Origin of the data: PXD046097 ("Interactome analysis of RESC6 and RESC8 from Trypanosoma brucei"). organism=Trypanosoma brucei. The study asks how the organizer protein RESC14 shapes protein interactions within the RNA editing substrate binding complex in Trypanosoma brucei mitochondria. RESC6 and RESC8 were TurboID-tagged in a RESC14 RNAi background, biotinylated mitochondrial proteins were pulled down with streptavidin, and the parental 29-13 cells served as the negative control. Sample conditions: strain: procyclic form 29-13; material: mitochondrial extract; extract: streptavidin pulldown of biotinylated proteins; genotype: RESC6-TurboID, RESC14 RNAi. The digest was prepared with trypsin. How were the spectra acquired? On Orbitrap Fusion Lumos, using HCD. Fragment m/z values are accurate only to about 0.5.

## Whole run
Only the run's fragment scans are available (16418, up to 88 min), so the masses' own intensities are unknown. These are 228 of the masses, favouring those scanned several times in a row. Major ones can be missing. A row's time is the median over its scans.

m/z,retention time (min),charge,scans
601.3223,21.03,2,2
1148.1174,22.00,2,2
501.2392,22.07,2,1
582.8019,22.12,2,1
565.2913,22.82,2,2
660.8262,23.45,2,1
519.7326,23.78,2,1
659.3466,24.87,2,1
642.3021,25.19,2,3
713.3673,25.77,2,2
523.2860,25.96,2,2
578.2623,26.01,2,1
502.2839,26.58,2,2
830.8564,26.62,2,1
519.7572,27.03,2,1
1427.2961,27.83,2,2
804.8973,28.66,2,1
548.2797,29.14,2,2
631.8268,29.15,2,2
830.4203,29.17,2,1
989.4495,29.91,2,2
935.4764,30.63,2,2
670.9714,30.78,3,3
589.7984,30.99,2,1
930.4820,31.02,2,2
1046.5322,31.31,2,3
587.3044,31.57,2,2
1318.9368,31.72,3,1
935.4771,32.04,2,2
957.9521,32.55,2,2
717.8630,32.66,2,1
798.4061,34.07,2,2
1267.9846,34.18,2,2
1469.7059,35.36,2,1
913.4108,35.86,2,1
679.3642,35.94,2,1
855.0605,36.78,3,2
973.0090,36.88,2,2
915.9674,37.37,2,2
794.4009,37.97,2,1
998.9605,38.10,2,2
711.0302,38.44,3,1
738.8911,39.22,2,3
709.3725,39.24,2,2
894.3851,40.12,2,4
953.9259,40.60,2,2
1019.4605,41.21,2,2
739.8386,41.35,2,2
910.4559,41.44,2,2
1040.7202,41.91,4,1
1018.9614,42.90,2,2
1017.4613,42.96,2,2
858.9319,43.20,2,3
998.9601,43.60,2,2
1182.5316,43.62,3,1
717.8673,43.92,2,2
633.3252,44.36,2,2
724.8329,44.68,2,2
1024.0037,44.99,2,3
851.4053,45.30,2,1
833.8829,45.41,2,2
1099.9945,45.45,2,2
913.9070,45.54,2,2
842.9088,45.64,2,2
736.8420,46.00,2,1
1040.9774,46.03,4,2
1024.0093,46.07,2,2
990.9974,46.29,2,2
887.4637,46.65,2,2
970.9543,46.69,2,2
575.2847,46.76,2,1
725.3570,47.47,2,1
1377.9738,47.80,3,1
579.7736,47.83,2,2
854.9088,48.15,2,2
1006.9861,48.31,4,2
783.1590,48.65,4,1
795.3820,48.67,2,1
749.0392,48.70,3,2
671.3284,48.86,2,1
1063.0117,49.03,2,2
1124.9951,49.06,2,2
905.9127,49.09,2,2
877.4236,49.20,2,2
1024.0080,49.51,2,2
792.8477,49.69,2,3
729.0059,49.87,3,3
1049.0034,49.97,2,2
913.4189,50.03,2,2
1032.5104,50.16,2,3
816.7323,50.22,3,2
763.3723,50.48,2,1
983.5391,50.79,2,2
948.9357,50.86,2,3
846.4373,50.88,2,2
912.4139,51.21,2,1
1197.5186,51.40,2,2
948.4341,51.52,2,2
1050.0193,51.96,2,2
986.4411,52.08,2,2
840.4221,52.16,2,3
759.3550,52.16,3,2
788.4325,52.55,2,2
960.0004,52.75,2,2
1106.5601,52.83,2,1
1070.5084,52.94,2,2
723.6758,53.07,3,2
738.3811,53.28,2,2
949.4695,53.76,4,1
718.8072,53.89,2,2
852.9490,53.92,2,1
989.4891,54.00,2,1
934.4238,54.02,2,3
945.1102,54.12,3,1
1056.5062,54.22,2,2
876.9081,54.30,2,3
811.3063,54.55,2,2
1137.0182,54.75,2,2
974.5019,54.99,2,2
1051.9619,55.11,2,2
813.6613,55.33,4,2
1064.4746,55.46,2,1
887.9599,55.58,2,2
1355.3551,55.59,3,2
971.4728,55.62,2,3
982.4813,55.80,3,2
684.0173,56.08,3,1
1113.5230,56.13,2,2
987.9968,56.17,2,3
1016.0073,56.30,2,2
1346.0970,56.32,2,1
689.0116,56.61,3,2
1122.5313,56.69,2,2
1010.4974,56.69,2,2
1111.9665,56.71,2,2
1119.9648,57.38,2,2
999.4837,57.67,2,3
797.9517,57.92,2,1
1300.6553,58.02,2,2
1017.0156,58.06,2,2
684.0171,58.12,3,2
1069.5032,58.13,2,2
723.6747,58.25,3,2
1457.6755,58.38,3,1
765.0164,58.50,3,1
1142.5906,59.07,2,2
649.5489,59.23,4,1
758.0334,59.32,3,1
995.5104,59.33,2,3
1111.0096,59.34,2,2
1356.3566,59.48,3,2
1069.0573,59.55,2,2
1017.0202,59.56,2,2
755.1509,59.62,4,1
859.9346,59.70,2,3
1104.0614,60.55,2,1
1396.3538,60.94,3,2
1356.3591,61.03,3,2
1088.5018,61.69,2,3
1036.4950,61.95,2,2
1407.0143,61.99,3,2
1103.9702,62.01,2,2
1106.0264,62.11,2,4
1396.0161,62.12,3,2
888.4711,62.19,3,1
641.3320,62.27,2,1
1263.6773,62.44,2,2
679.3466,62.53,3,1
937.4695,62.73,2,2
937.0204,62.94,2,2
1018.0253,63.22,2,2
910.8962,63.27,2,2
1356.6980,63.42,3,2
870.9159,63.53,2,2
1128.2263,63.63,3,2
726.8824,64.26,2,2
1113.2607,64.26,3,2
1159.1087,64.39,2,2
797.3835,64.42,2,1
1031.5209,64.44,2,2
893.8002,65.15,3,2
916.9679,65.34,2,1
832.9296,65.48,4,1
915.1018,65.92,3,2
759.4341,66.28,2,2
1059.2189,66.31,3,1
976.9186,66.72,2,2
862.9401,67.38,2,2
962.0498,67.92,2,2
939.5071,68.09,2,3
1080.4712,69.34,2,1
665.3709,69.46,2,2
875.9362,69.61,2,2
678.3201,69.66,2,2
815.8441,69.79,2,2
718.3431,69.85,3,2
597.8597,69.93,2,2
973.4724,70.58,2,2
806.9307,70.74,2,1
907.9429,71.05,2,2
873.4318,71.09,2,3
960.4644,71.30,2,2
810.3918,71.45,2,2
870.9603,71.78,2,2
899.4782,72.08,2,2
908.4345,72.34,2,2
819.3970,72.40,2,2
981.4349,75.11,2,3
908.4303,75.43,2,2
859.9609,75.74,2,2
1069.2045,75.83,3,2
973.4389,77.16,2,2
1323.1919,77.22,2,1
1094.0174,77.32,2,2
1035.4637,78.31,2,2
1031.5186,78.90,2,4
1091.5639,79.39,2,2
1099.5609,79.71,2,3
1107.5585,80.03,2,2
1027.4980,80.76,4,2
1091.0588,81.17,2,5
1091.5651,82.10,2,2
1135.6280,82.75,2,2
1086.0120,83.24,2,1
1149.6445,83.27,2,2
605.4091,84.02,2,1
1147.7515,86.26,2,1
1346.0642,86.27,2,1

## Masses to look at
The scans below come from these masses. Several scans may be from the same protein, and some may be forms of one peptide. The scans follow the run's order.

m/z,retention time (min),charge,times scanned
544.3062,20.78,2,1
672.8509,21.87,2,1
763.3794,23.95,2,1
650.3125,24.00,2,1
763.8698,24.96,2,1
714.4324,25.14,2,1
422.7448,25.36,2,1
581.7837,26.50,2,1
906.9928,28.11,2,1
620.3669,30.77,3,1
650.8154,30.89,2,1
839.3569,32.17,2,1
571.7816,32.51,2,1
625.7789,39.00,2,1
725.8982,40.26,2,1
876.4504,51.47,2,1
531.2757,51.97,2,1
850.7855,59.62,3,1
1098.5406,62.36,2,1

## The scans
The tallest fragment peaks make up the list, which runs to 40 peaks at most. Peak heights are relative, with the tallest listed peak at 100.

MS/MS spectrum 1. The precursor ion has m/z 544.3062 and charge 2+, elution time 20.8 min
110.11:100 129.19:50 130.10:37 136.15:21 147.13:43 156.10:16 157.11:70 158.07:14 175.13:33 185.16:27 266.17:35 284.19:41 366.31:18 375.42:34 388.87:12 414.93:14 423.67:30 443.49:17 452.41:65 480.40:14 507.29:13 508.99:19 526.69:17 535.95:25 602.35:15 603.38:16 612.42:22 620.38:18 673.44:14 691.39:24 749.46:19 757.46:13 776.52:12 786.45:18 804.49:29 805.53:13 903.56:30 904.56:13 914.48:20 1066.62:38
Potential peptides:
* ALGPHNTIHK - 0.99
Source protein: Uncharacterized protein (Tb10.389.1160, Q388Z1)
Assigned peaks: 147.13 -> y1, 284.19 -> y2, 612.42 -> y5, 749.46 -> y6, 375.42 -> y6++, 423.67 -> y7++, 903.56 -> y8, 452.41 -> y8++, 508.99 -> y9++, 185.16 -> b2, 691.39 -> b7, 804.49 -> b8, 129.19 -> y1-H2O, 266.17 -> y2-H2O, 480.40 -> y4-H2O, 366.31 -> y6-H2O++, 414.93 -> y7-H2O++, 673.44 -> b7-H2O, 786.45 -> b8-H2O, 157.11 -> a2, 776.52 -> a8, 110.11 -> Imm-H, 805.53 -> b8 M+1, 904.56 -> y8 M+1

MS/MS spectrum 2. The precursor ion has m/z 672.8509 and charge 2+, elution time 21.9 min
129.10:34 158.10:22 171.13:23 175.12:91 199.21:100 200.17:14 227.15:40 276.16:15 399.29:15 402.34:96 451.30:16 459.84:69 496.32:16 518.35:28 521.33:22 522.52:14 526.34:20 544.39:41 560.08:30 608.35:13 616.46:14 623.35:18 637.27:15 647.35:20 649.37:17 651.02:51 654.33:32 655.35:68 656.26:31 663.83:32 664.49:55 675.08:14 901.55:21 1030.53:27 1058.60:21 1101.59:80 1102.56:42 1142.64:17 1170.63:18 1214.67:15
Potential peptides:
* LIAEDREGNATR - 0.99
Source protein: Calpain, putative (Tb11.47.0036, Q387E0)
Assigned peaks: 175.12 -> y1, 276.16 -> y2, 518.35 -> y5, 647.35 -> y6, 402.34 -> y7++, 459.84 -> y8++, 560.08 -> y10++, 616.46 -> y11++, 227.15 -> b2, 1170.63 -> b11, 158.10 -> y1-NH3, 901.55 -> y8-NH3, 1030.53 -> y9-NH3, 1214.67 -> y11-NH3, 199.21 -> a2, 399.29 -> a4, 1142.64 -> a11, 663.83 -> parent-H2O++

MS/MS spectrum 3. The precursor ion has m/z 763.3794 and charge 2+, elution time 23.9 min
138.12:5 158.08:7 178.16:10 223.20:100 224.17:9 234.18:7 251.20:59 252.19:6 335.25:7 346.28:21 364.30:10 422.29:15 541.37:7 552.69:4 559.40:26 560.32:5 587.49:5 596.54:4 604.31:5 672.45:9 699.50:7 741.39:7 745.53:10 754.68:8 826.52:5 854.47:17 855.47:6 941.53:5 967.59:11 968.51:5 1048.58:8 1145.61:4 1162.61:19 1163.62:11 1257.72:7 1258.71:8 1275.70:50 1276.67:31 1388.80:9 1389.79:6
Potential peptides:
* HIINSC(cam)EIHSTSK - 0.99
Source protein: Uncharacterized protein (Tb10.389.1160, Q388Z1)
Assigned peaks: 335.25 -> y3, 422.29 -> y4, 559.40 -> y5, 672.45 -> y6, 1048.58 -> y9, 1162.61 -> y10, 1275.70 -> y11, 1388.80 -> y12, 251.20 -> b2, 364.30 -> b3, 854.47 -> b7, 967.59 -> b8, 596.54 -> b10++, 541.37 -> y5-H2O, 1145.61 -> y10-NH3, 1257.72 -> y11-H2O, 1258.71 -> y11-NH3, 346.28 -> b3-H2O, 223.20 -> a2, 826.52 -> a7, 754.68 -> parent-H2O++, 560.32 -> y5 M+1, 855.47 -> b7 M+1, 968.51 -> b8 M+1, 1163.62 -> y10 M+1, 1276.67 -> y11 M+1, 1389.79 -> y12 M+1

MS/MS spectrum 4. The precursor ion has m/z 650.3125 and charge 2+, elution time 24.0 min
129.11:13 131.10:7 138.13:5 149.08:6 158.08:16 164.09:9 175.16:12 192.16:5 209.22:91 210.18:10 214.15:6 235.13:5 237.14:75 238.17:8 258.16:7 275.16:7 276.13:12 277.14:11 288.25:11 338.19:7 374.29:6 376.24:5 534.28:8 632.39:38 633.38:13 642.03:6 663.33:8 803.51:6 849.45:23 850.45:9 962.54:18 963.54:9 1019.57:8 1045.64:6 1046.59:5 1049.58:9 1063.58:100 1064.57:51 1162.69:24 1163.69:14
Potential peptides:
* HVTLGEEQAC(cam)R - 0.99
Source protein: Uncharacterized protein (Tb10.389.1160, Q388Z1)
Assigned peaks: 175.16 -> y1, 534.28 -> y4, 663.33 -> y5, 849.45 -> y7, 962.54 -> y8, 1063.58 -> y9, 1162.69 -> y10, 237.14 -> b2, 338.19 -> b3, 158.08 -> y1-NH3, 1045.64 -> y9-H2O, 209.22 -> a2, 850.45 -> y7 M+1, 963.54 -> y8 M+1, 1064.57 -> y9 M+1, 1163.69 -> y10 M+1

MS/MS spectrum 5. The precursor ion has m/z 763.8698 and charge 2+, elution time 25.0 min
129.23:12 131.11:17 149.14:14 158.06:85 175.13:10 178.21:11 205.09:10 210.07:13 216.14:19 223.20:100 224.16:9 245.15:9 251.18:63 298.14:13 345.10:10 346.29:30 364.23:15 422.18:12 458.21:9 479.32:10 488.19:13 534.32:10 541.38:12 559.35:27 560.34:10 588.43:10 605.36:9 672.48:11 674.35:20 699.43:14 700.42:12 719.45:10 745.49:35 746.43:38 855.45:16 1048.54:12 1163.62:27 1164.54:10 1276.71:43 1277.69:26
Against scan 3, the neutral mass is about 0.98 Da heavier. Recurring here: scan 3's b2, b3, y4, y5, y6 and y9.
Potential peptides:
* HIIN(deam)SC(cam)EIHSTSK - 0.99
Source protein: Uncharacterized protein (Tb10.389.1160, Q388Z1)
Assigned peaks: 422.18 -> y4, 559.35 -> y5, 672.48 -> y6, 1048.54 -> y9, 1163.62 -> y10, 1276.71 -> y11, 251.18 -> b2, 364.23 -> b3, 479.32 -> b4, 855.45 -> b7, 129.23 -> y1-H2O, 216.14 -> y2-H2O, 541.38 -> y5-H2O, 346.29 -> b3-H2O, 223.20 -> a2, 560.34 -> y5 M+1, 1164.54 -> y10 M+1, 1277.69 -> y11 M+1

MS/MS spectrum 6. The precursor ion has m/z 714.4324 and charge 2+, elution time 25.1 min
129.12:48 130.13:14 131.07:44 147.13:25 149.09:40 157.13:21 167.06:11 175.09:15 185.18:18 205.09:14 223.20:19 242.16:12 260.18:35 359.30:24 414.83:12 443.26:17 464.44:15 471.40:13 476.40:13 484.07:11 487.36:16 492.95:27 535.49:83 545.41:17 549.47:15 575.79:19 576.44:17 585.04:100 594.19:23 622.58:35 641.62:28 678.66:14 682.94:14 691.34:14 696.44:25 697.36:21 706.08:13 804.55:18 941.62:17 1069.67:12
Compared with scan 1, the neutral mass is about 340.25 Da heavier. The peaks in common include that scan's b2, b7, b8 and y1. Moved by the same mass, divided by the ion's charge: scan 1's y6++ to 545.41 (y9++ here), y7++ to 594.19 (y10++ here), y8++ to 622.58 (y11++ here).
Potential peptides:
* ALGPHNTIHKVIK - 0.99
Source protein: Uncharacterized protein (Tb10.389.1160, Q388Z1)
Assigned peaks: 147.13 -> y1, 260.18 -> y2, 359.30 -> y3, 487.36 -> y4, 545.41 -> y9++, 594.19 -> y10++, 622.58 -> y11++, 185.18 -> b2, 242.16 -> b3, 476.40 -> b5, 691.34 -> b7, 804.55 -> b8, 941.62 -> b9, 471.40 -> b9++, 1069.67 -> b10, 535.49 -> b10++, 641.62 -> b12++, 129.12 -> y1-H2O, 167.06 -> b2-H2O, 157.13 -> a2, 585.04 -> b11++ or y10-H2O++

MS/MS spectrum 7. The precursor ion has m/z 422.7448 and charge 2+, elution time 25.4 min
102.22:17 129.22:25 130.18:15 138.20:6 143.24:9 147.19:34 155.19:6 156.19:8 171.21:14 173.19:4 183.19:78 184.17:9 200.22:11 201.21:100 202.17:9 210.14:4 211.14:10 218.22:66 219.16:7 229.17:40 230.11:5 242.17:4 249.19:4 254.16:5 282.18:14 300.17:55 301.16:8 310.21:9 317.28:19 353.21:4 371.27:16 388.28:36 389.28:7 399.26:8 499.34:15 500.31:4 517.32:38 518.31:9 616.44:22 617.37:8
Potential peptides:
* EVVEAVAK - 0.99
Source protein: Uncharacterized protein (Tb10.389.1160, Q388Z1)
Assigned peaks: 147.19 -> y1, 218.22 -> y2, 317.28 -> y3, 388.28 -> y4, 517.32 -> y5, 616.44 -> y6, 229.17 -> b2, 129.22 -> y1-H2O, 200.22 -> y2-H2O, 371.27 -> y4-NH3, 499.34 -> y5-H2O, 211.14 -> b2-H2O, 310.21 -> b3-H2O, 102.22 -> a1, 201.21 -> a2, 300.17 -> a3, 389.28 -> y4 M+1, 518.31 -> y5 M+1, 617.37 -> y6 M+1

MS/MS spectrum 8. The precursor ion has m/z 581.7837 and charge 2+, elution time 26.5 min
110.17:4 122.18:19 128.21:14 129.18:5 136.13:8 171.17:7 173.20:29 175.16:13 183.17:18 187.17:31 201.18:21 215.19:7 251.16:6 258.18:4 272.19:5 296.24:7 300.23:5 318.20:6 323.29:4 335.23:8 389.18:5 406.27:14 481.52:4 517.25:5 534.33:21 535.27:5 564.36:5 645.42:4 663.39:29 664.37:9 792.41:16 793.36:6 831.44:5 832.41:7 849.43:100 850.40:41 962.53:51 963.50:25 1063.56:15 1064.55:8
Relative to scan 4, this peptide measures about 137.06 Da lighter. The peaks in common include scan 4's y1, y4, y5, y7, y8 and y9. Shifted by that mass: that scan's b3 to 201.18 (b2 here).
Potential peptides:
* VTLGEEQAC(cam)R - 0.99
Source protein: Uncharacterized protein (Tb10.389.1160, Q388Z1)
Assigned peaks: 175.16 -> y1, 335.23 -> y2, 406.27 -> y3, 534.33 -> y4, 663.39 -> y5, 792.41 -> y6, 849.43 -> y7, 962.53 -> y8, 1063.56 -> y9, 201.18 -> b2, 318.20 -> y2-NH3, 389.18 -> y3-NH3, 517.25 -> y4-NH3, 645.42 -> y5-H2O, 323.29 -> y5-H2O++, 831.44 -> y7-H2O, 832.41 -> y7-NH3, 183.17 -> b2-H2O, 296.24 -> b3-H2O, 173.20 -> a2, 535.27 -> y4 M+1, 664.37 -> y5 M+1, 793.36 -> y6 M+1, 850.40 -> y7 M+1, 963.50 -> y8 M+1, 1064.55 -> y9 M+1

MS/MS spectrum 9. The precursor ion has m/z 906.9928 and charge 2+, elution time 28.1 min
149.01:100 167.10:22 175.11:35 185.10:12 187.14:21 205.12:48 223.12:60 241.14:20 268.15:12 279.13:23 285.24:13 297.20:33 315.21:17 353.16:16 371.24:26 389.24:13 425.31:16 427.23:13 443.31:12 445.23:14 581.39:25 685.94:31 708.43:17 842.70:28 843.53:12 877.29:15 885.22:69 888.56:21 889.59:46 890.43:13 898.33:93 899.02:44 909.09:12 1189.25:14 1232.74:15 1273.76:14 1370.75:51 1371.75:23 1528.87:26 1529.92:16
Potential peptides:
* KRGTPPPIQQEVGYSR - 0.90
Source protein: Uncharacterized protein (Tb10.389.1160, Q388Z1)
Assigned peaks: 175.11 -> y1, 581.39 -> y5, 1273.76 -> y11, 1370.75 -> y12, 685.94 -> y12++, 1528.87 -> y14, 285.24 -> b2, 443.31 -> b4, 1232.74 -> b11, 268.15 -> b2-NH3, 425.31 -> y3 or b4-H2O, 898.33 -> parent-H2O++, 1371.75 -> y12 M+1, 1529.92 -> y14 M+1

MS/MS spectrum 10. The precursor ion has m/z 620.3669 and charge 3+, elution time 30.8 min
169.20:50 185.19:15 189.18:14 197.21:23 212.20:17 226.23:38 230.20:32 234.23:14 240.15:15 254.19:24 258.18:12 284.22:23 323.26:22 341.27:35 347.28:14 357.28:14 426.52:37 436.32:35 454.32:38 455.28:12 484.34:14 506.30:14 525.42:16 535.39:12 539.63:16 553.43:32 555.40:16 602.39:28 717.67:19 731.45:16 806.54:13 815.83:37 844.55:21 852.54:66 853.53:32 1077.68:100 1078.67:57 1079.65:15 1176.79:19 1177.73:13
Potential peptides:
* TKPVGSIVPKPAEAHLSK - 0.99
Source protein: Uncharacterized protein (Tb10.389.1160, Q388Z1)
Assigned peaks: 234.23 -> y2, 347.28 -> y3, 484.34 -> y4, 555.40 -> y5, 852.54 -> y8, 1077.68 -> y10, 539.63 -> y10++, 1176.79 -> y11, 717.67 -> y14++, 815.83 -> y16++, 230.20 -> b2, 806.54 -> y16-H2O++, 212.20 -> b2-H2O, 853.53 -> y8 M+1, 1078.67 -> y10 M+1, 1177.73 -> y11 M+1

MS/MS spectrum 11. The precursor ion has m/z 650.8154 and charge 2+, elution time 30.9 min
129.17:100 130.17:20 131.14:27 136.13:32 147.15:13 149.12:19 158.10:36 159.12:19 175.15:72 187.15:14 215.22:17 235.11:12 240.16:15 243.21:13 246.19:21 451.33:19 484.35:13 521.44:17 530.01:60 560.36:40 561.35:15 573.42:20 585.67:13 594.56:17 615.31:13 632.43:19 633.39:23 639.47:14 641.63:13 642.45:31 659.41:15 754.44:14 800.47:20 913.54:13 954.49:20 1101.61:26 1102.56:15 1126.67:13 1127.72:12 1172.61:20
Potential peptides:
* KAFAESTDFER - 0.95
Source protein: Large ribosomal subunit protein eL14 (P55842)
Assigned peaks: 175.15 -> y1, 451.33 -> y3, 754.44 -> y6, 954.49 -> y8, 1101.61 -> y9, 1172.61 -> y10, 1126.67 -> b10, 1102.56 -> y9 M+1

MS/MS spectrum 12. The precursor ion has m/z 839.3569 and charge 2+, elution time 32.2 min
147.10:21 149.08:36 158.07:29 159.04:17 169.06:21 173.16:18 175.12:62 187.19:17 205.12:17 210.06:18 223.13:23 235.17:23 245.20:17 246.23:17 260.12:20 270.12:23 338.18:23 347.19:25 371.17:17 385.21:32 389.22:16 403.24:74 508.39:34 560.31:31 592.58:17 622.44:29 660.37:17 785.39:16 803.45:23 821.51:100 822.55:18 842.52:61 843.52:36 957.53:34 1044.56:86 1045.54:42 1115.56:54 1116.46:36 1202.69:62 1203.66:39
Potential peptides:
* SSGDESASDGYNGIYR - 0.99
Source protein: Dynamin-type G domain-containing protein (Tb07.22O10.400, Q57XN3)
Assigned peaks: 338.18 -> y2, 508.39 -> y4, 622.44 -> y5, 785.39 -> y6, 842.52 -> y7, 957.53 -> y8, 1044.56 -> y9, 1115.56 -> y10, 1202.69 -> y11, 347.19 -> b4, 147.10 -> a2, 175.12 -> b2 or y1, 843.52 -> y7 M+1, 1045.54 -> y9 M+1, 1116.46 -> y10 M+1, 1203.66 -> y11 M+1

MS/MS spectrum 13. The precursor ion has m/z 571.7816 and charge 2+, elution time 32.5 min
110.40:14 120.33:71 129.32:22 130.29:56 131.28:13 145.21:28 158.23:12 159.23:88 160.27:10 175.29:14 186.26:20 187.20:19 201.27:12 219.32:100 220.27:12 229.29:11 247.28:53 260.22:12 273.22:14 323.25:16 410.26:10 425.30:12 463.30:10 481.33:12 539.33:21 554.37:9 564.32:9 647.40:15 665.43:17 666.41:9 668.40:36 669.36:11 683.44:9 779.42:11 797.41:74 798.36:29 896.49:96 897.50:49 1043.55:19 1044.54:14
Potential peptides:
* VFVEENYSR - 0.99
Source protein: Uncharacterized protein (Tb10.389.1160, Q388Z1)
Assigned peaks: 175.29 -> y1, 425.30 -> y3, 539.33 -> y4, 668.40 -> y5, 797.41 -> y6, 896.49 -> y7, 1043.55 -> y8, 247.28 -> b2, 158.23 -> y1-NH3, 779.42 -> y6-H2O, 229.29 -> b2-H2O, 219.32 -> a2, 120.33 -> Imm-F, 669.36 -> y5 M+1, 798.36 -> y6 M+1, 897.50 -> y7 M+1, 1044.54 -> y8 M+1

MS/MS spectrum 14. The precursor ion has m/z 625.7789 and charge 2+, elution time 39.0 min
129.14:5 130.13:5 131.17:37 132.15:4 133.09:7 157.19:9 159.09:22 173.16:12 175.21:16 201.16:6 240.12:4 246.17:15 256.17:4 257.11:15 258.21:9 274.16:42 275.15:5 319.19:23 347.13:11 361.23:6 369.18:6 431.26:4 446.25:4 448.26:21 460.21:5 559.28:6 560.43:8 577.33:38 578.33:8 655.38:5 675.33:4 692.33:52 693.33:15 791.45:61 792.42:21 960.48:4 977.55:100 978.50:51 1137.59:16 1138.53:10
Potential peptides:
* IC(cam)WVDESGER - 0.99
Source protein: Uncharacterized protein (Tb10.389.1160, Q388Z1)
Assigned peaks: 175.21 -> y1, 361.23 -> y3, 448.26 -> y4, 577.33 -> y5, 692.33 -> y6, 347.13 -> y6++, 791.45 -> y7, 977.55 -> y8, 1137.59 -> y9, 274.16 -> b2, 460.21 -> b3, 157.19 -> y1-H2O, 431.26 -> y4-NH3, 675.33 -> y6-NH3, 960.48 -> y8-NH3, 256.17 -> b2-H2O, 246.17 -> a2, 560.43 -> y9-H2O++ or y5-NH3, 159.09 -> Imm-W, 578.33 -> y5 M+1, 693.33 -> y6 M+1, 792.42 -> y7 M+1, 978.50 -> y8 M+1, 1138.53 -> y9 M+1

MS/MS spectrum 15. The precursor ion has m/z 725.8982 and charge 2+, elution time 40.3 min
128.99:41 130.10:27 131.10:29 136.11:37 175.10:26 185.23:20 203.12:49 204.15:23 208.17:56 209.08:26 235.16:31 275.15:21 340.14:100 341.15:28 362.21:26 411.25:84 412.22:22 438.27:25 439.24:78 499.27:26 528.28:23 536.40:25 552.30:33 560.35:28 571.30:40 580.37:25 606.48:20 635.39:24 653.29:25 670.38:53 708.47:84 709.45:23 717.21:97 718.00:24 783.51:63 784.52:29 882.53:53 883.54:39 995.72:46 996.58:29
Potential peptides:
* QPMVIVLGNHSAGK - 0.99
Source protein: Dynamin-type G domain-containing protein (Tb07.22O10.400, Q57XN3)
Assigned peaks: 204.15 -> y2, 275.15 -> y3, 362.21 -> y4, 499.27 -> y5, 670.38 -> y7, 783.51 -> y8, 882.53 -> y9, 995.72 -> y10, 208.17 -> b2-H2O, 340.14 -> b3-NH3, 438.27 -> b4-H2O, 439.24 -> b4-NH3, 552.30 -> b5-NH3, 717.21 -> parent-H2O++, 784.52 -> y8 M+1, 996.58 -> y10 M+1

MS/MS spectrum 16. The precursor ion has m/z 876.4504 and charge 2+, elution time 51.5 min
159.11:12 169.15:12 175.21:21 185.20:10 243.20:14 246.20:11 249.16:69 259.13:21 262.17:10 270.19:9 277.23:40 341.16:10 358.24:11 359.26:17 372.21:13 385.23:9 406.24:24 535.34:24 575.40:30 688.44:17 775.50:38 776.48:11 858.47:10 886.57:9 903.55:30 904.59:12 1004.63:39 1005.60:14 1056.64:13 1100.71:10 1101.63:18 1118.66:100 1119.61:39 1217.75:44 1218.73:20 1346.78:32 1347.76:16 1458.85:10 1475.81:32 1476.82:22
Potential peptides:
* YLEEVNTQSISELAR - 0.99
Source protein: Uncharacterized protein (Tb10.6k15.1050, Q38A40)
Assigned peaks: 175.21 -> y1, 246.20 -> y2, 359.26 -> y3, 575.40 -> y5, 688.44 -> y6, 775.50 -> y7, 903.55 -> y8, 1004.63 -> y9, 1118.66 -> y10, 1217.75 -> y11, 1346.78 -> y12, 1475.81 -> y13, 277.23 -> b2, 406.24 -> b3, 535.34 -> b4, 886.57 -> y8-NH3, 1100.71 -> y10-H2O, 1101.63 -> y10-NH3, 1458.85 -> y13-NH3, 259.13 -> b2-H2O, 249.16 -> a2, 776.48 -> y7 M+1, 904.59 -> y8 M+1, 1005.60 -> y9 M+1, 1119.61 -> y10 M+1, 1218.73 -> y11 M+1, 1347.76 -> y12 M+1, 1476.82 -> y13 M+1

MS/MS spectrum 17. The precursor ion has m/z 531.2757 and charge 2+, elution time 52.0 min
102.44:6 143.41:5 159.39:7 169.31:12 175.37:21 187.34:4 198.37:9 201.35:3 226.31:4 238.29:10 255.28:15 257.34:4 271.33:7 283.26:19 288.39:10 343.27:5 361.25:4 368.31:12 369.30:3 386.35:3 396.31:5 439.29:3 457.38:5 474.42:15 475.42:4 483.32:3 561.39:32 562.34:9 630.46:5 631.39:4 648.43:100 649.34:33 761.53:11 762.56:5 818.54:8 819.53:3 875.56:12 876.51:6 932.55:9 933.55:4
Potential peptides:
* EGGGLSSWLR - 0.99
Source protein: Uncharacterized protein (Tb10.389.1160, Q388Z1)
Assigned peaks: 175.37 -> y1, 288.39 -> y2, 474.42 -> y3, 561.39 -> y4, 648.43 -> y5, 761.53 -> y6, 818.54 -> y7, 875.56 -> y8, 932.55 -> y9, 271.33 -> y2-NH3, 457.38 -> y3-NH3, 630.46 -> y5-H2O, 226.31 -> b3-H2O, 283.26 -> b4-H2O, 396.31 -> b5-H2O, 483.32 -> b6-H2O, 386.35 -> a5, 475.42 -> y3 M+1, 562.34 -> y4 M+1, 649.34 -> y5 M+1, 762.56 -> y6 M+1, 819.53 -> y7 M+1, 876.51 -> y8 M+1, 933.55 -> y9 M+1

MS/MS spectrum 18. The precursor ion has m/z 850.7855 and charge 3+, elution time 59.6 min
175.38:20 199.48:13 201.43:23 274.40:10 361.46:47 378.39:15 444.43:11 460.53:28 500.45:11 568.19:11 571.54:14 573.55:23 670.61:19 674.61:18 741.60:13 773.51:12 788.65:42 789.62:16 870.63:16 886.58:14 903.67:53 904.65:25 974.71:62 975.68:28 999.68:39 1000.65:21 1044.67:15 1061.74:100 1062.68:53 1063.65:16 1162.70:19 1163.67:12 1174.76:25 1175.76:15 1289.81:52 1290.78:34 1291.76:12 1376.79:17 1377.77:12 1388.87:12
Potential peptides:
* LLKDTVAEEYVDLSADNTLVSVR - 0.99
Source protein: Uncharacterized protein (Tb10.389.1160, Q388Z1)
Assigned peaks: 175.38 -> y1, 274.40 -> y2, 361.46 -> y3, 460.53 -> y4, 573.55 -> y5, 674.61 -> y6, 788.65 -> y7, 903.67 -> y8, 974.71 -> y9, 1061.74 -> y10, 1174.76 -> y11, 1289.81 -> y12, 1388.87 -> y13, 571.54 -> b5, 670.61 -> b6, 741.60 -> b7, 870.63 -> b8, 999.68 -> b9, 500.45 -> b9++, 1376.79 -> b12, 886.58 -> y8-NH3, 1044.67 -> y10-NH3, 1162.70 -> b10 or y21++, 789.62 -> y7 M+1, 904.65 -> y8 M+1, 975.68 -> y9 M+1, 1000.65 -> b9 M+1, 1062.68 -> y10 M+1, 1175.76 -> y11 M+1, 1290.78 -> y12 M+1, 1377.77 -> b12 M+1

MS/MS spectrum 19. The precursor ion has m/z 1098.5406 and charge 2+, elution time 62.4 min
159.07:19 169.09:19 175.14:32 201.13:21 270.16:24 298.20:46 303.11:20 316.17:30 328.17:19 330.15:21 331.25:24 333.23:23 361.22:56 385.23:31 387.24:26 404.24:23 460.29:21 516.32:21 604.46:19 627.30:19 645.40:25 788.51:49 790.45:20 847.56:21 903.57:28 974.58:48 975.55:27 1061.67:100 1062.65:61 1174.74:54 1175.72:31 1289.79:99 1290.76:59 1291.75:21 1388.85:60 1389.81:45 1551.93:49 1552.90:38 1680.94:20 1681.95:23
Against scan 18, this peptide measures about 354.27 Da lighter. Recurring here: scan 18's y4, y7, y8, y9, y10, y11, y12 and y13. Moved by the same mass: that scan's b6 to 316.17 (b3 here), b7 to 387.24 (b4 here), b8 to 516.32 (b5 here), b9 to 645.40 (b6 here).
Potential peptides:
* DTVAEEYVDLSADNTLVSVR - 0.99
Source protein: Uncharacterized protein (Tb10.389.1160, Q388Z1)
Assigned peaks: 175.14 -> y1, 361.22 -> y3, 460.29 -> y4, 788.51 -> y7, 903.57 -> y8, 974.58 -> y9, 1061.67 -> y10, 1174.74 -> y11, 1289.79 -> y12, 1388.85 -> y13, 1551.93 -> y14, 1680.94 -> y15, 316.17 -> b3, 387.24 -> b4, 516.32 -> b5, 645.40 -> b6, 298.20 -> b3-H2O, 627.30 -> b6-H2O, 790.45 -> b7-H2O, 975.55 -> y9 M+1, 1062.65 -> y10 M+1, 1175.72 -> y11 M+1, 1290.76 -> y12 M+1, 1389.81 -> y13 M+1, 1552.90 -> y14 M+1, 1681.95 -> y15 M+1

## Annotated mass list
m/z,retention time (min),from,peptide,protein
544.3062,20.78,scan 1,ALGPHNTIHK,Uncharacterized protein (Q388Z1)
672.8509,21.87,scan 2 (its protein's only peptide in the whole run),LIAEDREGNATR,"Calpain, putative (Q387E0) (rests on one peptide)"
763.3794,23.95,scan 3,HIINSC(cam)EIHSTSK,Uncharacterized protein (Q388Z1)
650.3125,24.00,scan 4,HVTLGEEQAC(cam)R,Uncharacterized protein (Q388Z1)
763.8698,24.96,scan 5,HIIN(deam)SC(cam)EIHSTSK,Uncharacterized protein (Q388Z1)
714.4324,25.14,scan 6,ALGPHNTIHKVIK,Uncharacterized protein (Q388Z1)
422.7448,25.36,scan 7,EVVEAVAK,Uncharacterized protein (Q388Z1)
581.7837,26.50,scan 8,VTLGEEQAC(cam)R,Uncharacterized protein (Q388Z1)
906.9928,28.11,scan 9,KRGTPPPIQQEVGYSR,Uncharacterized protein (Q388Z1)
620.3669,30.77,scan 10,TKPVGSIVPKPAEAHLSK,Uncharacterized protein (Q388Z1)
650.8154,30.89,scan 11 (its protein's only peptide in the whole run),KAFAESTDFER,Large ribosomal subunit protein eL14 (P55842) (rests on one peptide)
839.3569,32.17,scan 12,SSGDESASDGYNGIYR,Tb07.22O10.400
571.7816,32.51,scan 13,VFVEENYSR,Uncharacterized protein (Q388Z1)
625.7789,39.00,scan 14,IC(cam)WVDESGER,Uncharacterized protein (Q388Z1)
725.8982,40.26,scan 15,QPMVIVLGNHSAGK,Tb07.22O10.400
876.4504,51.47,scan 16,YLEEVNTQSISELAR,Uncharacterized protein (Q38A40)
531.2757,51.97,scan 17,EGGGLSSWLR,Uncharacterized protein (Q388Z1)
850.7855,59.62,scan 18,LLKDTVAEEYVDLSADNTLVSVR,Uncharacterized protein (Q388Z1)
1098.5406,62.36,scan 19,DTVAEEYVDLSADNTLVSVR,Uncharacterized protein (Q388Z1)

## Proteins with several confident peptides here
- Scans 1, 3, 4, 5, 6, 7, 8, 9, 10, 13, 14, 17, 18 and 19: 13 peptides of Uncharacterized protein (Tb10.389.1160, Q388Z1). These scans cover residues 48-58, 180-197, 275-297, 404-419, 476-488, 618-626, 695-712, 717-726 and 760-772 of its 850 residues.
- Scans 12 and 15: 2 peptides of Dynamin-type G domain-containing protein (Tb07.22O10.400, Q57XN3). These scans cover residues 68-83 and 128-141 of its 600 residues.